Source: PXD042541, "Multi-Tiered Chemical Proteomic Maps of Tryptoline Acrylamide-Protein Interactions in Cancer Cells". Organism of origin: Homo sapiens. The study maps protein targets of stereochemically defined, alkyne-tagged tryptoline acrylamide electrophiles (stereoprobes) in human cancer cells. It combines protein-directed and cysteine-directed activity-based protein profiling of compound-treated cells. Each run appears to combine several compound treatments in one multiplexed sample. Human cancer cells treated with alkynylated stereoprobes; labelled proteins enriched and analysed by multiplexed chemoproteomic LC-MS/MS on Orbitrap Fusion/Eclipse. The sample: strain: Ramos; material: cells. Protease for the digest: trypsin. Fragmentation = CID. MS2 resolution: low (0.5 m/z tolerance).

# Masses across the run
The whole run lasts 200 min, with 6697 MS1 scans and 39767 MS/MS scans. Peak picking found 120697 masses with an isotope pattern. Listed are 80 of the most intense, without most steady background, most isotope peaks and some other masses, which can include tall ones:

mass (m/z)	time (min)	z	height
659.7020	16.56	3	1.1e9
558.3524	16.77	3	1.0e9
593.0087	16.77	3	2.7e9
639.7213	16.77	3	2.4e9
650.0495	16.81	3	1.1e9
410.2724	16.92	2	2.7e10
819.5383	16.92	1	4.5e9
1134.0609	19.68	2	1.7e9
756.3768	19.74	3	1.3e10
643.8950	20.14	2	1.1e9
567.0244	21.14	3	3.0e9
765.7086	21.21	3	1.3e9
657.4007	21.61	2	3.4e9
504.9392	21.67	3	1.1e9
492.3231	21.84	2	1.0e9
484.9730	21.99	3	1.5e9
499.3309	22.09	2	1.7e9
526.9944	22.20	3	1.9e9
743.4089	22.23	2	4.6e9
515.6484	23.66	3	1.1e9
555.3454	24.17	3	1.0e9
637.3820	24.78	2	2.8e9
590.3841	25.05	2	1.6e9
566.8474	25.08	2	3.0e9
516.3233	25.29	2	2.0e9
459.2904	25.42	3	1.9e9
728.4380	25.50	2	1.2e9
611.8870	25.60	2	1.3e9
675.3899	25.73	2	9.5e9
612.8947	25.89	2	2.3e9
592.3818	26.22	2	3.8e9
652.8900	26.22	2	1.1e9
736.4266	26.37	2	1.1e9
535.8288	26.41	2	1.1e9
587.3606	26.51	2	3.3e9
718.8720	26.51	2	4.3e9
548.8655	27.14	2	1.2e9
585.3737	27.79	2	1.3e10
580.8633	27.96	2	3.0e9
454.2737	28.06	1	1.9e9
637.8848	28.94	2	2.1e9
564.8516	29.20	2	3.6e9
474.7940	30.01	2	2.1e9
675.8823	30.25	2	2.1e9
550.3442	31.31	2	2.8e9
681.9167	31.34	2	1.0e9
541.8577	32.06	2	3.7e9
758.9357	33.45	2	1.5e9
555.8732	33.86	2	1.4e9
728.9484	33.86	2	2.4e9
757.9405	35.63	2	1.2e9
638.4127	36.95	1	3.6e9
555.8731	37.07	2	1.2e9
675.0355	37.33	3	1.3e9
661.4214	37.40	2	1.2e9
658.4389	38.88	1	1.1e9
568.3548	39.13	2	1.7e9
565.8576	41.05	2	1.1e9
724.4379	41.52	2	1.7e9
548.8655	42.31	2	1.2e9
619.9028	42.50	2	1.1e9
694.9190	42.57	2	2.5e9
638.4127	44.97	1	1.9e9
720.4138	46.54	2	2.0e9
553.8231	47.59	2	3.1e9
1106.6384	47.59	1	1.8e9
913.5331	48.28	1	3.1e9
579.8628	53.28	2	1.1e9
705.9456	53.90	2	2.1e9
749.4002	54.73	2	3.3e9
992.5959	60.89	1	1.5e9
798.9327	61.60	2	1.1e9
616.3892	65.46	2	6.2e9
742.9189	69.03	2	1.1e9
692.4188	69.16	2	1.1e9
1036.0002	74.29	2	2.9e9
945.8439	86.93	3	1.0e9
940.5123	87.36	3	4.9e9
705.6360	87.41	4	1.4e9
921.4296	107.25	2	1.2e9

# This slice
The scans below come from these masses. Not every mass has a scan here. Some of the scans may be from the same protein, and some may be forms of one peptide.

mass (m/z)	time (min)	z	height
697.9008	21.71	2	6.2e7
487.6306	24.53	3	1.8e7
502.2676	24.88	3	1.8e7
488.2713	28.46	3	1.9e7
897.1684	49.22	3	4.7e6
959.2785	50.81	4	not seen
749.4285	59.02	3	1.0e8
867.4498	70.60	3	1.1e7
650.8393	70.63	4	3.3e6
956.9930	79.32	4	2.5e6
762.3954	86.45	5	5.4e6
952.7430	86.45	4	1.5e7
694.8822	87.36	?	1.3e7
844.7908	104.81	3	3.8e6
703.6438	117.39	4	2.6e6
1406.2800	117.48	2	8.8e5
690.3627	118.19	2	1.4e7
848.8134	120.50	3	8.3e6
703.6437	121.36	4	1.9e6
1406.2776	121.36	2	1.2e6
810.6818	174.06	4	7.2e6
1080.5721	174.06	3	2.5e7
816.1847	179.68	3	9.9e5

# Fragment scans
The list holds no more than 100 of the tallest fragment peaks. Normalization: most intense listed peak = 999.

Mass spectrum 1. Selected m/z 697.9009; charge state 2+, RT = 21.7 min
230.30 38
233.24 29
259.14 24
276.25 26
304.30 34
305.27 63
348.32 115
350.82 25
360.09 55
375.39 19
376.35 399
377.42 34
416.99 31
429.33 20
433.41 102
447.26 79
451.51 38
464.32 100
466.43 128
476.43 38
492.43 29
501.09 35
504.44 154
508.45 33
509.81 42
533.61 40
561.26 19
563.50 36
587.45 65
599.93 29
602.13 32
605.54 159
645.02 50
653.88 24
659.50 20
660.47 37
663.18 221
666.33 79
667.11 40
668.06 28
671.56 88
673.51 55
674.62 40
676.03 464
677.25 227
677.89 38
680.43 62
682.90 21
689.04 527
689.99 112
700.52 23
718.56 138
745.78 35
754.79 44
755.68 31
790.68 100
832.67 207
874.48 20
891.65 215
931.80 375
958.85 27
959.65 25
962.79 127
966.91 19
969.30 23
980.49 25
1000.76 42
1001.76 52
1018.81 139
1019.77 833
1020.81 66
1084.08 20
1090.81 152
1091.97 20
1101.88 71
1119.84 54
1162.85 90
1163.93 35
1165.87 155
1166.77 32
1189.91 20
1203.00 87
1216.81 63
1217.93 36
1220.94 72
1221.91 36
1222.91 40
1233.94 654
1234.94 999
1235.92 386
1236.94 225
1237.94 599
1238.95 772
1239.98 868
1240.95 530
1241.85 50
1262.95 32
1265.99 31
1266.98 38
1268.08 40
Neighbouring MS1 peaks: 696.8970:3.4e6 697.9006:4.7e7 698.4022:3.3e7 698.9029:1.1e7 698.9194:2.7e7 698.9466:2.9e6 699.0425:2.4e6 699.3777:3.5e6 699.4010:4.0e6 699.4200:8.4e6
Putative peptide: (tmtpro)-AGATLNVSTTR
Estimated confidence: confident, 99%
Fragment ions:
ion	m/z
y2	276.25
y4	464.32
y5	563.50
y7	790.68
y8	891.65
y9	962.79
y10	1019.77
b1	376.35
b2	433.41
b3	504.44
b4	605.54
b5	718.56
b6	832.67
b7	931.80
b8	1018.81
b9	1119.84
b10	1220.94
y6-H2O	659.50
y6-NH3	660.47
b4-H2O	587.45
b5-H2O	700.52
b8-H2O	1000.76
b9-H2O	1101.88
b10-H2O	1203.00
a1	348.32
a3	476.43
prec-H2O^2	689.04
y10 isotope	1020.81
b10 isotope	1221.91

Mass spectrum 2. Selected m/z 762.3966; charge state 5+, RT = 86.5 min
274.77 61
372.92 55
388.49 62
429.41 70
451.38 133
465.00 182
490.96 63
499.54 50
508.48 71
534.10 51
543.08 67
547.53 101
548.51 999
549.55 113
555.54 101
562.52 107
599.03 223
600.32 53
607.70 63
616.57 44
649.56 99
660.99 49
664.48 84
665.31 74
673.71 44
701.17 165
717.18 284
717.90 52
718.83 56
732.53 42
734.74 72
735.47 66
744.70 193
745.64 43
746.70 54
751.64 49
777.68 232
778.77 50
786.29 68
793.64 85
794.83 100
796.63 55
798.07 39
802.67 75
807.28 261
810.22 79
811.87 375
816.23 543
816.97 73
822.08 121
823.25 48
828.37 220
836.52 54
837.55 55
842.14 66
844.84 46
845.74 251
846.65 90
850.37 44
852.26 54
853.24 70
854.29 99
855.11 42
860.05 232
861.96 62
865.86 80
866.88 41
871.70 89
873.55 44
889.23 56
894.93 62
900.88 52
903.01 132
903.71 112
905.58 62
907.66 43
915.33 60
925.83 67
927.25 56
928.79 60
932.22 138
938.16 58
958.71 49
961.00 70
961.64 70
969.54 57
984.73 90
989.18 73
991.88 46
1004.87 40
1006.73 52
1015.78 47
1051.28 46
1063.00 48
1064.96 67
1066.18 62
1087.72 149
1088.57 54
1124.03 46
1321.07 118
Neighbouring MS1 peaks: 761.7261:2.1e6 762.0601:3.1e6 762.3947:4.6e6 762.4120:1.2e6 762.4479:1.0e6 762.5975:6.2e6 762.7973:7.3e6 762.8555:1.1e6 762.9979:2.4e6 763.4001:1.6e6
Putative peptide: (tmtpro)-LAALALASSENSSSTPEEC(cam)EEMSEK(tmtpro)PK(tmtpro)
Estimated confidence: confident, 99%
Fragment ions:
ion	m/z
y1	451.38
y2	548.51
y4^2	555.54
y5^2	599.03
y6^2	664.48
y8^2	793.64
y16^3	822.08
y17^3	860.05
y19^3	932.22
y21^3	984.73
b5	744.70
b7	928.79
b7^2	465.00
b8	1015.78
b12^2	717.18
b15-H2O^2	845.74
b16^2 or y18^3	903.01
y2 isotope	549.55
b5 isotope	745.64

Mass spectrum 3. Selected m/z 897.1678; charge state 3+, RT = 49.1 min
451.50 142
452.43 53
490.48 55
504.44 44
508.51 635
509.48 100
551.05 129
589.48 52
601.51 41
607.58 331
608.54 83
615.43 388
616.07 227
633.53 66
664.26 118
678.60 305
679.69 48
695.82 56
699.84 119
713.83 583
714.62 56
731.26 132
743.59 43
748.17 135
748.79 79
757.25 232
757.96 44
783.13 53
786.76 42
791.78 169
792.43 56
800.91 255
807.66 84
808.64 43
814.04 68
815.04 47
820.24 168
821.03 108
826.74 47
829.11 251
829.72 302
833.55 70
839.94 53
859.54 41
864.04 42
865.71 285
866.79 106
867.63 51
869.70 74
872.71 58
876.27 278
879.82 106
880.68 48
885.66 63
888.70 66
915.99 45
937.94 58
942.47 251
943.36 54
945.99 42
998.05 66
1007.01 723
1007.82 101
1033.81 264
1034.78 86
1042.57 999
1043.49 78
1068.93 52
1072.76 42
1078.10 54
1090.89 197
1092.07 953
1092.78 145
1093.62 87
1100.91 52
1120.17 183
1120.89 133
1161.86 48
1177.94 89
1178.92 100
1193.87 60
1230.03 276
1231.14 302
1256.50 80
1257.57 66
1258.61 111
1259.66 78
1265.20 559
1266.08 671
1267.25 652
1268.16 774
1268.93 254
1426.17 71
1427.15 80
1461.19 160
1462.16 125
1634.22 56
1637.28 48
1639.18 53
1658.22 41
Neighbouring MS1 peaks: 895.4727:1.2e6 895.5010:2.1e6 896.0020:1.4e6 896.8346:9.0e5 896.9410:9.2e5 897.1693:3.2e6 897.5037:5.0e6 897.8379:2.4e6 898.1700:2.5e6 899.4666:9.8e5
Putative peptide: (tmtpro)-FSK(tmtpro)EEPVSSGPEEAVGK(tmtpro)
Estimated confidence: confident, 99%
Fragment ions:
ion	m/z
y1	451.50
y2	508.51
y3	607.58
y4	678.60
y5	807.66
y7	1033.81
y8	1090.89
y9	1177.94
y12^2	731.26
b4	1100.91
b4^2	551.05
b5^2	615.43
b6^2	664.26
b7^2	713.83
b8^2	757.25
b9^2	800.91
b10^2	829.11
b12^2	942.47
b13^2	1007.01
b15^2	1092.07
y2-H2O	490.48
b8-H2O^2	748.17
b9-H2O^2	791.78
b10-H2O^2	820.24
y2 isotope	509.48
y3 isotope	608.54
y4 isotope	679.69
y5 isotope	808.64
y7 isotope	1034.78

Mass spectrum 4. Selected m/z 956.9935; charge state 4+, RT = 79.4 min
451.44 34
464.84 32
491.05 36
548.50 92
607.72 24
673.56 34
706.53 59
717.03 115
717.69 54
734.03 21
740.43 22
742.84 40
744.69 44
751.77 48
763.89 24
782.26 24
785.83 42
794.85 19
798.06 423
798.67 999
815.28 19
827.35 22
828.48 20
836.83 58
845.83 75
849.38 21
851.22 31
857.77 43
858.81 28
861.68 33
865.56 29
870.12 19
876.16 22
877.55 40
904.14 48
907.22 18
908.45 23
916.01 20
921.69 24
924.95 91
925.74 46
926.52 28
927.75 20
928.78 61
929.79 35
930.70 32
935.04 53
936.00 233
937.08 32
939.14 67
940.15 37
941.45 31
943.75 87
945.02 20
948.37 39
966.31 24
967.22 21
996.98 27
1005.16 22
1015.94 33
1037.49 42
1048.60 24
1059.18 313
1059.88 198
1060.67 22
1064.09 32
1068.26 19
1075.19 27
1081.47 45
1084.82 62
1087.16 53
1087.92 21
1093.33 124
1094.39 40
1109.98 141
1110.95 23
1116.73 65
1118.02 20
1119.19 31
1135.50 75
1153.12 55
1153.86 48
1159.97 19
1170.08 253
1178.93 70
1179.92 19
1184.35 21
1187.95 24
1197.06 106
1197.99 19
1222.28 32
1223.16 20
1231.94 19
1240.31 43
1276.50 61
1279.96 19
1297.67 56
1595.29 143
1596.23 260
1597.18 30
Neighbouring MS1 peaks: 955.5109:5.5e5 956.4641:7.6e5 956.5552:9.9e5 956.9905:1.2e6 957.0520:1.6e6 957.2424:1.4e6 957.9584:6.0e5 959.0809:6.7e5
Putative peptide: (tmtpro)-LAALALASSENSSSTPEEC(cam)EEM(ox)SEK(tmtpro)PK(tmtpro) with an M+1 precursor
Estimated confidence: fairly confident, 95%
Fragment ions:
ion	m/z
y1	451.44
y2	548.50
y12^2	1059.18
y15^3	798.06
y16^2	1240.31
b4	673.56
b5	744.69
b6	857.77
b7	928.78
b8	1015.94
b10	1231.94
b12^2	717.03
y5-H2O	1178.93
b9-H2O	1084.82
y4 or y13^2	1109.98
y5 or y15^2	1197.06
b6 isotope	858.81
b7 isotope	929.79
y5-H2O isotope	1179.92

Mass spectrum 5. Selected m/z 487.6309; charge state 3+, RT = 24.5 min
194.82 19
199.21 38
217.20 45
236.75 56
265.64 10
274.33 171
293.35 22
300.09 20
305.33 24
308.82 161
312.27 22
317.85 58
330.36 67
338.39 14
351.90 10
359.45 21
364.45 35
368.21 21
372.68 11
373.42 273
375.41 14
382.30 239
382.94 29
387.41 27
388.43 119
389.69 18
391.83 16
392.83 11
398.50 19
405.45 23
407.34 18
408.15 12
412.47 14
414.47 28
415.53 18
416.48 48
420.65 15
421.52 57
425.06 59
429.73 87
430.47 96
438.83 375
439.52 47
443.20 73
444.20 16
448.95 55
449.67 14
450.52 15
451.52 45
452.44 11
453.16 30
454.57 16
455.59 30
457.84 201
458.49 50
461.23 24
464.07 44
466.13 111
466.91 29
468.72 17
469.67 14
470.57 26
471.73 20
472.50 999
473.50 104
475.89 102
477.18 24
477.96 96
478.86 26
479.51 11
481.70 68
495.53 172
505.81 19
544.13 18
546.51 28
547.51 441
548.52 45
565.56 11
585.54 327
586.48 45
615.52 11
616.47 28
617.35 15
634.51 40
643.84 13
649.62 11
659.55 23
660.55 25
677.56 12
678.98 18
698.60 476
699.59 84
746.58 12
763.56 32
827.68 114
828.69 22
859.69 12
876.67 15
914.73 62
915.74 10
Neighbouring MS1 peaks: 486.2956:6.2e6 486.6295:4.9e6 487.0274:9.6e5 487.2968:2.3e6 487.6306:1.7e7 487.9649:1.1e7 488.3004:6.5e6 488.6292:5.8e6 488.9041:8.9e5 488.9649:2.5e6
Putative peptide: NK(tmtpro)SELLPTVR
Estimated confidence: confident, 99%
Fragment ions:
ion	m/z
y2	274.33
y4	472.50
y5	585.54
y5^2	293.35
y6	698.60
y7	827.68
y7^2	414.47
y8	914.73
y8^2	457.84
b2	547.51
b3	634.51
b3^2	317.85
b4	763.56
b4^2	382.30
b5^2	438.83
b6^2	495.53
b3-H2O	616.47
y4 isotope	473.50
b2 isotope	548.52
y5 isotope	586.48
b3-H2O isotope	617.35
y6 isotope	699.59
y7 isotope	828.69
y8 isotope	915.74

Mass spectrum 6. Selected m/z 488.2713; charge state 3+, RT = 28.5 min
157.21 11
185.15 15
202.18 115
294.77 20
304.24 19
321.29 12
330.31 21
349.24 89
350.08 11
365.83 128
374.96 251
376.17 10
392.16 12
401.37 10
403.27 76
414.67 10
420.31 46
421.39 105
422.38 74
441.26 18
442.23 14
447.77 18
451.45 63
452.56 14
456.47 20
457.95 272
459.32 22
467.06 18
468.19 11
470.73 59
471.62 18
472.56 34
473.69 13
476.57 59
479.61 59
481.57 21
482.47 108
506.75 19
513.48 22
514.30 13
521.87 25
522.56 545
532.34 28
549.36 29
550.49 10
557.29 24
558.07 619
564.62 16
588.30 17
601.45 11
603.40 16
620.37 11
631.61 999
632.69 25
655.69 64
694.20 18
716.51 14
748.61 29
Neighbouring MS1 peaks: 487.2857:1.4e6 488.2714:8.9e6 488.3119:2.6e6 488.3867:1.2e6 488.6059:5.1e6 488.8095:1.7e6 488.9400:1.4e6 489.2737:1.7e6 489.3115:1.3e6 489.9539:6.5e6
Putative peptide: SNFAEALAAHK(tmtpro)
Estimated confidence: confident, 99%
Fragment ions:
ion	m/z
y1	451.45
y3^2	330.31
y4^2	365.83
y6^2	457.95
y7^2	522.56
y8^2	558.07
y9^2	631.61
y9^3	421.39
b2	202.18
b3	349.24
b4	420.31
b5	549.36
y7-H2O^2	513.48
b5-NH3	532.34
prec-H2O^3	482.47
b3 isotope	350.08
y1 isotope	452.56
b5 isotope	550.49

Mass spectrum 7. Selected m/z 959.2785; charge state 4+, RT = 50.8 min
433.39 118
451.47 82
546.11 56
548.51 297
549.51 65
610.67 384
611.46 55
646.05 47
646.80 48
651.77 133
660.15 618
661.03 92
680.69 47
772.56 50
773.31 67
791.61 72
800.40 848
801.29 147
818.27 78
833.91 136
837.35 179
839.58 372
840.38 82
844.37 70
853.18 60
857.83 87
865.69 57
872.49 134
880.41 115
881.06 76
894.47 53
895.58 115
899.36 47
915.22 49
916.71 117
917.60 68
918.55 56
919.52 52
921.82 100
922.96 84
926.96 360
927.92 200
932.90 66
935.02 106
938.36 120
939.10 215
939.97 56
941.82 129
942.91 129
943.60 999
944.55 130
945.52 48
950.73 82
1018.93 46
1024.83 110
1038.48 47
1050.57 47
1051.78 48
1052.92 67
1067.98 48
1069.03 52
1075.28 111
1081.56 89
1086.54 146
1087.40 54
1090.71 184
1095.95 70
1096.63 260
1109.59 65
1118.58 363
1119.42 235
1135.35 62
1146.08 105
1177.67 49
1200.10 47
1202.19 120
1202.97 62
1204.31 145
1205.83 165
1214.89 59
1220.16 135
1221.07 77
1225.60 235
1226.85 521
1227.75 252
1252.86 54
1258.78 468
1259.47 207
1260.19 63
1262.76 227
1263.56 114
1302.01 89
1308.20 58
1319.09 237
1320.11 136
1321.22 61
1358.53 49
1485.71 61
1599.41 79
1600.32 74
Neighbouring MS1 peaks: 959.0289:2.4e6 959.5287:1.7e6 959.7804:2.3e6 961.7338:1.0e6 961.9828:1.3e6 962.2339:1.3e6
Putative peptide: (tmtpro)-QK(tmtpro)PQEVPQEN(deam)GM(ox)EDPSISFSK(tmtpro)PK(tmtpro)
Estimated confidence: fairly confident, 95%
Fragment ions:
ion	m/z
y1	451.47
y2	548.51
y4	1067.98
y5	1214.89
y6^2	651.77
y9^2	800.40
y10^2	857.83
y14^2	1081.56
y15^2	1146.08
y17^2	1258.78
y17^3	839.58
y18^2	1308.20
b2	865.69
b4	1090.71
b4^2	546.11
b5^2	610.67
b6	1319.09
b6^2	660.15
b8^2	772.56
b9^2	837.35
b14^2	1118.58
b21^3	1096.63
y6 or b18-H2O^2	1302.01
y2 isotope	549.51
b6 isotope	1320.11

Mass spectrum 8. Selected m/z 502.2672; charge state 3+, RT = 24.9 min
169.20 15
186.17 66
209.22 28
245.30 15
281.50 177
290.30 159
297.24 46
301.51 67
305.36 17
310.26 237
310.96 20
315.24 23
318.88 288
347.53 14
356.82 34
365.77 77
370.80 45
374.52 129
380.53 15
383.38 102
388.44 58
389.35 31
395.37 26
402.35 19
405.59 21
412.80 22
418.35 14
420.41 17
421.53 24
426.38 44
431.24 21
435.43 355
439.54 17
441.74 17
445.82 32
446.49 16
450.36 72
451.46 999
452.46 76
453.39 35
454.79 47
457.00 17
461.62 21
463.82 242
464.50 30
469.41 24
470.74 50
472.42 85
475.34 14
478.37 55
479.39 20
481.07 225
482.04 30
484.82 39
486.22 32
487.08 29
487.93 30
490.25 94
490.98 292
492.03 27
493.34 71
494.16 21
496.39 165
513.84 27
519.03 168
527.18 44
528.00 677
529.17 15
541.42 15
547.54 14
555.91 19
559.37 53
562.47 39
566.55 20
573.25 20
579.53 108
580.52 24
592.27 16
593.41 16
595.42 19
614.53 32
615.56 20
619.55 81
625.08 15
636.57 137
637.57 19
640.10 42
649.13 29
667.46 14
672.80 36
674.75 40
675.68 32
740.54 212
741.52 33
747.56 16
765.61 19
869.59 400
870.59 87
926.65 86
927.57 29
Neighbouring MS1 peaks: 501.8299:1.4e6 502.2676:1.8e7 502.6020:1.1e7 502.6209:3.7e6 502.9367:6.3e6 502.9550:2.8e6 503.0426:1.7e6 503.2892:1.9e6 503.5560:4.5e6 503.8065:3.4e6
Putative peptide: AHWTPFEGQK(tmtpro)
Estimated confidence: confident, 99%
Fragment ions:
ion	m/z
y1	451.46
y2	579.53
y2^2	290.30
y3	636.57
y3^2	318.88
y4^2	383.38
y8^2	649.13
b2	209.22
b3	395.37
b4	496.39
b6	740.54
b6^2	370.80
b7	869.59
b7^2	435.43
b8	926.65
b8^2	463.82
b9^2	528.00
y2-NH3	562.47
y3-NH3	619.55
b4-H2O	478.37
b9-H2O^2	519.03
y1 isotope	452.46
b4-H2O isotope	479.39
y2 isotope	580.52
y3 isotope	637.57
b6 isotope	741.52
b7 isotope	870.59
b8 isotope	927.57

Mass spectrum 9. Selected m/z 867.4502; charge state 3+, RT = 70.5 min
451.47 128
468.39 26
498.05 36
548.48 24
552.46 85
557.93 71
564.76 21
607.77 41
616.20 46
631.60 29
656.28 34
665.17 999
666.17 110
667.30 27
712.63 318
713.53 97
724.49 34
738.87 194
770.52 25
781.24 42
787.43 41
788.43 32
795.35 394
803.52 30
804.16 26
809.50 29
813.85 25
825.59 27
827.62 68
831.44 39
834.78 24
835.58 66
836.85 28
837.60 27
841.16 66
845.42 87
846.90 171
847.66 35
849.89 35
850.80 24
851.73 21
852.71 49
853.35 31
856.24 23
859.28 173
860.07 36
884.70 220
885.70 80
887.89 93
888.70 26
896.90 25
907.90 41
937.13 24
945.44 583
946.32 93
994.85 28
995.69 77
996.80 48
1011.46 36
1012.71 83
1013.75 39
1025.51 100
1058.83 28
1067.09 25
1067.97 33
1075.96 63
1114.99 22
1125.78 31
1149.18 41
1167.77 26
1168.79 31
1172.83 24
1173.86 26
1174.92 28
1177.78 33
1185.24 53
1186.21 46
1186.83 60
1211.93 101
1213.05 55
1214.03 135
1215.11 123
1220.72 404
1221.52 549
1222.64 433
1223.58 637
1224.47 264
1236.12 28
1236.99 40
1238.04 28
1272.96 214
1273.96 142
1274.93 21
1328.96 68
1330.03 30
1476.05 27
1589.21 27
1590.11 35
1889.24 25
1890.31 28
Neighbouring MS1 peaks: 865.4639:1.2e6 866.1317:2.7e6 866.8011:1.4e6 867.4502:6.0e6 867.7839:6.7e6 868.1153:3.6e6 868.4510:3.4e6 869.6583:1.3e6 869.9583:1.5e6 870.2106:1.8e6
Putative peptide: (tmtpro)-YYRPTEVDFLQGDC(cam)TK(tmtpro)
Estimated confidence: confident, 99%
Fragment ions:
ion	m/z
y1	451.47
y2	552.46
y3	712.63
y4	827.62
y6	1012.71
y7	1125.78
y8	1272.96
y13^2	907.90
b1	468.39
b2	631.60
b6	1114.99
b7	1214.03
b8	1328.96
b8^2	665.17
b9	1476.05
b9^2	738.87
b10	1589.21
b10^2	795.35
b12^2	887.89
b13	1889.24
b13^2	945.44
b15^2	1075.96
y6-NH3	995.69
y12^2 or b11^2	859.28
y5 or b4	884.70
y3 isotope	713.53
y6-NH3 isotope	996.80
y6 isotope	1013.75
b7 isotope	1215.11
y8 isotope	1273.96
b8 isotope	1330.03
b13 isotope	1890.31

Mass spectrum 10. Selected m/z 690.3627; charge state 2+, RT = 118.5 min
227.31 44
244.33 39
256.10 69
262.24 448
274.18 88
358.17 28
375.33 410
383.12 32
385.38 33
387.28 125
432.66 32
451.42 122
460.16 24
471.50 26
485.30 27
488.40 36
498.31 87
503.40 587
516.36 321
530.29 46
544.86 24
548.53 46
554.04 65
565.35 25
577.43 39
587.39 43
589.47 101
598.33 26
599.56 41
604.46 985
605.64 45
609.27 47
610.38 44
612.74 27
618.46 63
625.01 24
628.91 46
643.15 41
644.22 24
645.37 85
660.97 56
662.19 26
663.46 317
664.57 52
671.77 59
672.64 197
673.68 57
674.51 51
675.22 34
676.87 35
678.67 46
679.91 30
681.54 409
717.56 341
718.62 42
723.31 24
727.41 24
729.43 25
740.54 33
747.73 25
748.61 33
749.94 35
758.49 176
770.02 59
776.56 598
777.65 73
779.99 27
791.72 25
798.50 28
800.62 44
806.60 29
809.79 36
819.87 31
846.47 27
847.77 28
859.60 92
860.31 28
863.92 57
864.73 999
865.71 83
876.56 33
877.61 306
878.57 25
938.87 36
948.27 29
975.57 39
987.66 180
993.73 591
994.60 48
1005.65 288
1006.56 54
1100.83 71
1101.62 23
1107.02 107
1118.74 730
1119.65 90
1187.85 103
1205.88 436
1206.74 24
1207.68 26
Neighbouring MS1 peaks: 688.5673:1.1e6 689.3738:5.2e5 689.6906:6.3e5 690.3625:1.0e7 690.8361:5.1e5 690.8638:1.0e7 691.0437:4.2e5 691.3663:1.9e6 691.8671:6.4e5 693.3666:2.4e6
Putative peptide: no reliable match

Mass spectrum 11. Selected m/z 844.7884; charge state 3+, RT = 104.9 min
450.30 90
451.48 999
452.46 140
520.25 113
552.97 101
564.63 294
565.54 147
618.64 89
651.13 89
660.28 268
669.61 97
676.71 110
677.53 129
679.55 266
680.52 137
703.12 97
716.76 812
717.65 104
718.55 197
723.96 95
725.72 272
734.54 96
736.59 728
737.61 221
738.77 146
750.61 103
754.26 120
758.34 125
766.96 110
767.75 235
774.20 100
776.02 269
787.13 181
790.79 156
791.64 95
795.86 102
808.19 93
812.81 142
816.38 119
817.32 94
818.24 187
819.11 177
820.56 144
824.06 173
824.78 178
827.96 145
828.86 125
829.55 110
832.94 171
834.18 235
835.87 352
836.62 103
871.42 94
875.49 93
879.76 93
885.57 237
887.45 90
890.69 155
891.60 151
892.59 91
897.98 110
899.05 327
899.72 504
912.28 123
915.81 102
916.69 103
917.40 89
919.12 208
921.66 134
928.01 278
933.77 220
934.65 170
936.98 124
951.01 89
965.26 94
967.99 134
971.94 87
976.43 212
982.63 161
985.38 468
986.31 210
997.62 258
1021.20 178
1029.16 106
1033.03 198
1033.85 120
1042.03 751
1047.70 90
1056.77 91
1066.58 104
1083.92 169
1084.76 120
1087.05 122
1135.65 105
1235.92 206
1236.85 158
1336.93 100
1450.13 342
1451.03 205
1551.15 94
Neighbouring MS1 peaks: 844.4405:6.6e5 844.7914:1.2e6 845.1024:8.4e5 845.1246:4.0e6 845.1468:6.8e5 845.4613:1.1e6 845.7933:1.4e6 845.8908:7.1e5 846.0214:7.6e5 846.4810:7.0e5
Putative peptide: (tmtpro)-EELGTVNGMTITM(ox)VGDLK(tmtpro)
Estimated confidence: confident, 99%
Fragment ions:
ion	m/z
y1	451.48
y2	564.63
y3	679.55
y4	736.59
y5	835.87
y6	982.63
y7	1083.92
b3	676.71
b6	933.77
b7	1047.70
b9	1235.92
b9^2	618.64
b10	1336.93
b11	1450.13
b11^2	725.72
b12	1551.15
b12^2	776.02
b14^2	899.05
b16^2	985.38
b11-H2O^2	716.76
y1 isotope	452.46
y2 isotope	565.54
y3 isotope	680.52
y4 isotope	737.61
y7 isotope	1084.76
b9 isotope	1236.85
b11 isotope	1451.03

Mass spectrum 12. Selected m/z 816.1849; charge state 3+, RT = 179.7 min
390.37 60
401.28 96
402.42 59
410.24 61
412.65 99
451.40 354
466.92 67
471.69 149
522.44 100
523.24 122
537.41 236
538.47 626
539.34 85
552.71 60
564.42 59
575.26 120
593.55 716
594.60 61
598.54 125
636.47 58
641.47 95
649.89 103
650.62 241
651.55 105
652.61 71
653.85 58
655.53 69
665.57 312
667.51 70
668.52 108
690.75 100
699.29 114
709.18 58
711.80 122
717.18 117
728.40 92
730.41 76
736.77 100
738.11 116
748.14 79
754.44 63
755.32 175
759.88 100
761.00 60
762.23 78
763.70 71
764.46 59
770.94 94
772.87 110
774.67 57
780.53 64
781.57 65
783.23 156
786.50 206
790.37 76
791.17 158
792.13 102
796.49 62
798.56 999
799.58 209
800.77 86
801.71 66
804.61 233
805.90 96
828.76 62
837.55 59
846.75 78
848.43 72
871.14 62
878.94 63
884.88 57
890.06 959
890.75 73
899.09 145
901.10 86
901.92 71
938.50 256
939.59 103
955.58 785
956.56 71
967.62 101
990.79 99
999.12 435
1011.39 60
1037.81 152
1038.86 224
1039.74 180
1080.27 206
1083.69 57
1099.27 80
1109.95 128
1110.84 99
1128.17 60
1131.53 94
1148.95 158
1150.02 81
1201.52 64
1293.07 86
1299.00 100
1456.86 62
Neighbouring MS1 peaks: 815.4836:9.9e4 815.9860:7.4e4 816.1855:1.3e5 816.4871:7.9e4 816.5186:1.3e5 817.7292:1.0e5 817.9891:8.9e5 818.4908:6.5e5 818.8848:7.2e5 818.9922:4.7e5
Putative peptide: (tmtpro)-LIVPTIMLLPLTWLSK(tmtpro)
Estimated confidence: fairly confident, 90%
Fragment ions:
ion	m/z
y1	451.40
y2	538.47
y4	837.55
y5	938.50
y7	1148.95
b5	828.76
b8^2	593.55
b9	1299.00
b9^2	649.89
b11^2	755.32
b12^2	805.90
b14^2	955.58
a1	390.37
y2 isotope	539.34
y5 isotope	939.59
y7 isotope	1150.02

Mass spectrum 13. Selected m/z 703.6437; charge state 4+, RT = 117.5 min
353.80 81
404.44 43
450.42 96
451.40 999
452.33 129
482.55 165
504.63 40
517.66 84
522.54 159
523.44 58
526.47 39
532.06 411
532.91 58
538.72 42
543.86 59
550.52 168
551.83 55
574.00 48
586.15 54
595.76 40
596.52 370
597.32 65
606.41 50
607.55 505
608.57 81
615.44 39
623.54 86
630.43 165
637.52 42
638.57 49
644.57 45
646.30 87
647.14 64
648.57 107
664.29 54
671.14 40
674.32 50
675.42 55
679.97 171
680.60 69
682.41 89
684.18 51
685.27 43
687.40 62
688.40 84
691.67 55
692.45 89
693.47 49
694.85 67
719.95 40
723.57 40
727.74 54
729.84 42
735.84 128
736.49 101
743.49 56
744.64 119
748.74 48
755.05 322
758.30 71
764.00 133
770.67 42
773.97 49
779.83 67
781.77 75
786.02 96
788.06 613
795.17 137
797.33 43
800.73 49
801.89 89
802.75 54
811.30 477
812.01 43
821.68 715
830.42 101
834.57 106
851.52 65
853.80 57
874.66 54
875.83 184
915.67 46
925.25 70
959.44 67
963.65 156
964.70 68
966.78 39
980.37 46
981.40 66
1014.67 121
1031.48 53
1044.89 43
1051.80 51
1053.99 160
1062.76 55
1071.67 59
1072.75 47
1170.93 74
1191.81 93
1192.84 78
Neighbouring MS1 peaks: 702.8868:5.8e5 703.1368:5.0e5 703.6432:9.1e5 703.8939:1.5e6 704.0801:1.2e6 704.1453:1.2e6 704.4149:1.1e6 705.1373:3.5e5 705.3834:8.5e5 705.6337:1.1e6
Putative peptide: (tmtpro)-VIMGEEVEPVGLM(ox)TGSGVVGVK(tmtpro)
Estimated confidence: confident, 99%
Fragment ions:
ion	m/z
y1	451.40
y2	550.52
y3	607.55
y14^2	811.30
y15^2	875.83
y16^2	925.25
b1	404.44
b3	648.57
b5	834.57
b6	963.65
b7	1062.76
b7^2	532.06
b8	1191.81
b8^2	596.52
b3-H2O	630.43
b18^2 or y18^2	1053.99
y1 isotope	452.33
y3 isotope	608.57
b6 isotope	964.70
b8 isotope	1192.84

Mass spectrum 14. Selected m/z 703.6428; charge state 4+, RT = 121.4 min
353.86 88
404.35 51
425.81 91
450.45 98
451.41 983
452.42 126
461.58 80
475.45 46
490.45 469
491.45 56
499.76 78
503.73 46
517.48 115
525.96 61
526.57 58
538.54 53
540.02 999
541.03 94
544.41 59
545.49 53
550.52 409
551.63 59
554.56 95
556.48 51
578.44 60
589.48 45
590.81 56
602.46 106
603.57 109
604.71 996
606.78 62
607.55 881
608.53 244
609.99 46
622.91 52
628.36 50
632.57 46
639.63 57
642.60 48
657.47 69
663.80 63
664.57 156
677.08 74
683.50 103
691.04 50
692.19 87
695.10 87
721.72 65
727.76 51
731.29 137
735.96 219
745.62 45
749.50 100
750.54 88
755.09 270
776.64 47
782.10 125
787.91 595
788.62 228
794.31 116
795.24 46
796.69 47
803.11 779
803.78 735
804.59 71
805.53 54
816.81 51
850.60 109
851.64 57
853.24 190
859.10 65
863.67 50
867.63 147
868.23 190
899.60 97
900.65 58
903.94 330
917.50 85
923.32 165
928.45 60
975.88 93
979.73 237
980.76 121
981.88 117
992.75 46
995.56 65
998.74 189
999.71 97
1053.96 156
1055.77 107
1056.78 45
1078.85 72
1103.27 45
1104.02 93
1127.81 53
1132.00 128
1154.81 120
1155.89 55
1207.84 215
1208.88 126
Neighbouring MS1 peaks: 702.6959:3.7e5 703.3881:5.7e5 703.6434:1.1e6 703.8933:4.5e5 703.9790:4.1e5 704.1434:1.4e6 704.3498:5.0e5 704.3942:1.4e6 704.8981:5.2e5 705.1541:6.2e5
The same precursor as scan 13, but 4 min later. A modification may sit on another residue here, which would move the fragments between the two sites. Recurring here: scan 13's b1, y1, y2 and y3.
Putative peptide: (tmtpro)-VIM(ox)GEEVEPVGLMTGSGVVGVK(tmtpro)
Estimated confidence: confident, 99%
Fragment ions:
ion	m/z
y1	451.41
y2	550.52
y3	607.55
y4^2	353.86
y7^2	475.45
y9^2	554.56
y14^2	803.11
y15^2	867.63
y16^2	917.50
b1	404.35
b2	517.48
b3	664.57
b5	850.60
b6	979.73
b6^2	490.45
b7	1078.85
b7^2	540.02
b8	1207.84
b11^2	731.29
b12^2	787.91
b13^2	853.24
b14^2	903.94
b16^2	975.88
b18^2	1053.96
b19^2	1103.27
b20^2	1132.00
y3-H2O	589.48
y5-NH3	788.62
b15-H2O^2	923.32
y1 isotope	452.42
y2 isotope	551.63
y3 isotope	608.53
b5 isotope	851.64
b6 isotope	980.76
b8 isotope	1208.88

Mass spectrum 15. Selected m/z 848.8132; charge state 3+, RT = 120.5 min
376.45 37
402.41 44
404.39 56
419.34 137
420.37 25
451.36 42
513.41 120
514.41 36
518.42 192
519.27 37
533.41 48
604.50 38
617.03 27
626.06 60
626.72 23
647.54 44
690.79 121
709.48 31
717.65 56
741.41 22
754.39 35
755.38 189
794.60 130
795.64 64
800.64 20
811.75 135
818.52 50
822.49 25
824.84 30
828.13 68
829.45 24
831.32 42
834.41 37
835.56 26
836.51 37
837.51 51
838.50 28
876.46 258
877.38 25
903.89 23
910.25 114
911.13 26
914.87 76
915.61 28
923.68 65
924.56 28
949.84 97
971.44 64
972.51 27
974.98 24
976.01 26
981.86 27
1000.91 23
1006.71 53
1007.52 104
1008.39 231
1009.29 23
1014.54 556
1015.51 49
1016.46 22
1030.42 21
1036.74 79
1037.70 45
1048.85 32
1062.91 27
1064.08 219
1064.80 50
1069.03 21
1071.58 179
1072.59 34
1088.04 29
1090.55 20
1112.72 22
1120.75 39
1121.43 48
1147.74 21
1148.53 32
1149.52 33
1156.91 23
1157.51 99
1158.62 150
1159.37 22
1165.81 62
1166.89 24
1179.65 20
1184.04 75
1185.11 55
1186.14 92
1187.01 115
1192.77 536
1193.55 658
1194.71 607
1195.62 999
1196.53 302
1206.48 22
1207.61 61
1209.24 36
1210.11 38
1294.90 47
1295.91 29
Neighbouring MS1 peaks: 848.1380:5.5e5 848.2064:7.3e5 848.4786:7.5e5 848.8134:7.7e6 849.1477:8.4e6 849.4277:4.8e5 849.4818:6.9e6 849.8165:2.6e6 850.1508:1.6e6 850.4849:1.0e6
Putative peptide: (tmtpro)-VEALTK(tmtpro)EELEFEVPFR
Estimated confidence: confident, 99%
Fragment ions:
ion	m/z
y3	419.34
y4	518.42
y5	647.54
y6	794.60
y7	923.68
y8	1036.74
y9	1165.81
y15^2	1071.58
b1	404.39
b2	533.41
b3	604.50
b4	717.65
b5	818.52
b7^2	690.79
b8^2	755.38
b9^2	811.75
b10^2	876.46
b11^2	949.84
b12^2	1014.54
b13^2	1064.08
b15^2	1186.14
y3 isotope	420.37
y4 isotope	519.27
y6 isotope	795.64
y7 isotope	924.56
y8 isotope	1037.70
y9 isotope	1166.89

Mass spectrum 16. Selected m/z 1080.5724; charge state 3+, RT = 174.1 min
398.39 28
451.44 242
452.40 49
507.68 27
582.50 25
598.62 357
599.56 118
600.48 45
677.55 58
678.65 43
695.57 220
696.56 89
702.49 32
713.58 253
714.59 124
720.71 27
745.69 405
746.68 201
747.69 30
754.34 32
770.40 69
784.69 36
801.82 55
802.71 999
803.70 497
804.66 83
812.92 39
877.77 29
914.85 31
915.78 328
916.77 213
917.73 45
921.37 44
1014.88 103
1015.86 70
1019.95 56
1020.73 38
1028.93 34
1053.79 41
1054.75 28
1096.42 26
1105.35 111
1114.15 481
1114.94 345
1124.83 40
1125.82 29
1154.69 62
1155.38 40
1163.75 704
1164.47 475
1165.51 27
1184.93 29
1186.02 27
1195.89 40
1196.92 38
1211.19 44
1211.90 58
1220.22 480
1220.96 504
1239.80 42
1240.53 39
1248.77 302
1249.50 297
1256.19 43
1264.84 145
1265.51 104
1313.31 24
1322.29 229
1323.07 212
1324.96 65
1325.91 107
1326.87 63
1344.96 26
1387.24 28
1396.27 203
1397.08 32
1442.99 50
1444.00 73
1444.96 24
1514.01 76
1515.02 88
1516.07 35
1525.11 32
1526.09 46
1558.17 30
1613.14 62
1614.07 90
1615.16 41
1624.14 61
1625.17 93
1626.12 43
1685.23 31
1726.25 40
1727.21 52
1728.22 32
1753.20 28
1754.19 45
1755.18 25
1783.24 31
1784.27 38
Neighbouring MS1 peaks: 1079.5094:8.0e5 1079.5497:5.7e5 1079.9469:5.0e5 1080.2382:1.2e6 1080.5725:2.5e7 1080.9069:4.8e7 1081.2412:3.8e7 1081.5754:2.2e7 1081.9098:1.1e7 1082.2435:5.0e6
Putative peptide: TGPAATTLPDGAAAESLVESSEVAVIGFFK(tmtpro)
Estimated confidence: confident, 99%
Fragment ions:
ion	m/z
y1	451.44
y2	598.62
y3	745.69
y4	802.71
y5	915.78
y6	1014.88
y8	1184.93
b5	398.39
b8	713.58
b12	1053.79
b13	1124.83
b14	1195.89
b15	1324.96
b18	1624.14
b19	1753.20
y4-H2O	784.69
b7-H2O	582.50
b8-H2O	695.57
y1 isotope	452.40
y2 isotope	599.56
b8-H2O isotope	696.56
b8 isotope	714.59
y3 isotope	746.68
y4 isotope	803.70
y5 isotope	916.77
y6 isotope	1015.86
b12 isotope	1054.75
b13 isotope	1125.82
y8 isotope	1186.02
b14 isotope	1196.92

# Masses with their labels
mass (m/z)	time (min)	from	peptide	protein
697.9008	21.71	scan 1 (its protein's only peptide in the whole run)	(tmtpro)-AGATLNVSTTR	ANKRD10 (rests on one peptide)
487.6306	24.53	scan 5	NK(tmtpro)SELLPTVR	CAD
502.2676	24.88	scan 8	AHWTPFEGQK(tmtpro)	CAD
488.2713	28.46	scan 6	SNFAEALAAHK(tmtpro)	P4HB
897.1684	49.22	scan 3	(tmtpro)-FSK(tmtpro)EEPVSSGPEEAVGK(tmtpro)	NOP56
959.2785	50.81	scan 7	(tmtpro)-QK(tmtpro)PQEVPQEN(deam)GM(ox)EDPSISFSK(tmtpro)PK(tmtpro)	NOP56
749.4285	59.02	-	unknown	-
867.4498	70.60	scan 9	(tmtpro)-YYRPTEVDFLQGDC(cam)TK(tmtpro)	GMDS
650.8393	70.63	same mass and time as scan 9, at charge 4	(tmtpro)-YYRPTEVDFLQGDC(cam)TK(tmtpro)	GMDS
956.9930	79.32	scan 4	(tmtpro)-LAALALASSENSSSTPEEC(cam)EEM(ox)SEK(tmtpro)PK(tmtpro) with an M+1 precursor	NOP56
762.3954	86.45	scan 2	(tmtpro)-LAALALASSENSSSTPEEC(cam)EEMSEK(tmtpro)PK(tmtpro)	NOP56
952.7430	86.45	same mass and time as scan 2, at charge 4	(tmtpro)-LAALALASSENSSSTPEEC(cam)EEMSEK(tmtpro)PK(tmtpro)	NOP56
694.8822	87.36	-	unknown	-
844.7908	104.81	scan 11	(tmtpro)-EELGTVNGMTITM(ox)VGDLK(tmtpro)	CAD
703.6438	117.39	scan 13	(tmtpro)-VIMGEEVEPVGLM(ox)TGSGVVGVK(tmtpro)	CAD
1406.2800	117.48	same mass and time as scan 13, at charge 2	(tmtpro)-VIMGEEVEPVGLM(ox)TGSGVVGVK(tmtpro)	CAD
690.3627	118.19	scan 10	unknown	-
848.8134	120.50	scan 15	(tmtpro)-VEALTK(tmtpro)EELEFEVPFR	SUPT16H
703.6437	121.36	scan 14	(tmtpro)-VIM(ox)GEEVEPVGLMTGSGVVGVK(tmtpro)	CAD
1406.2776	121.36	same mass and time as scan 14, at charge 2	(tmtpro)-VIM(ox)GEEVEPVGLMTGSGVVGVK(tmtpro)	CAD
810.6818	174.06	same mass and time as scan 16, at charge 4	TGPAATTLPDGAAAESLVESSEVAVIGFFK(tmtpro)	P4HB
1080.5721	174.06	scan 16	TGPAATTLPDGAAAESLVESSEVAVIGFFK(tmtpro)	P4HB
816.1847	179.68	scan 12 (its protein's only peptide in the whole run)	(tmtpro)-LIVPTIMLLPLTWLSK(tmtpro)	MT-ND4 (rests on one peptide)

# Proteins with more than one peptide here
- Scans 2, 3, 4 and 7: 3 peptides of Nucleolar protein 56 (NOP56, O00567). These scans cover residues 454-480, 485-507 and 562-578 of its 594 residues.
- Scans 5, 8, 11, 13 and 14: 4 peptides of Multifunctional protein CAD (CAD, P27708). These scans cover residues 1241-1262, 1324-1333, 1769-1778 and 2065-2082 of its 2225 residues.
- Scans 6 and 16: 2 peptides of Protein disulfide-isomerase (P4HB, P07237). These scans cover residues 32-42 and 133-162 of its 508 residues.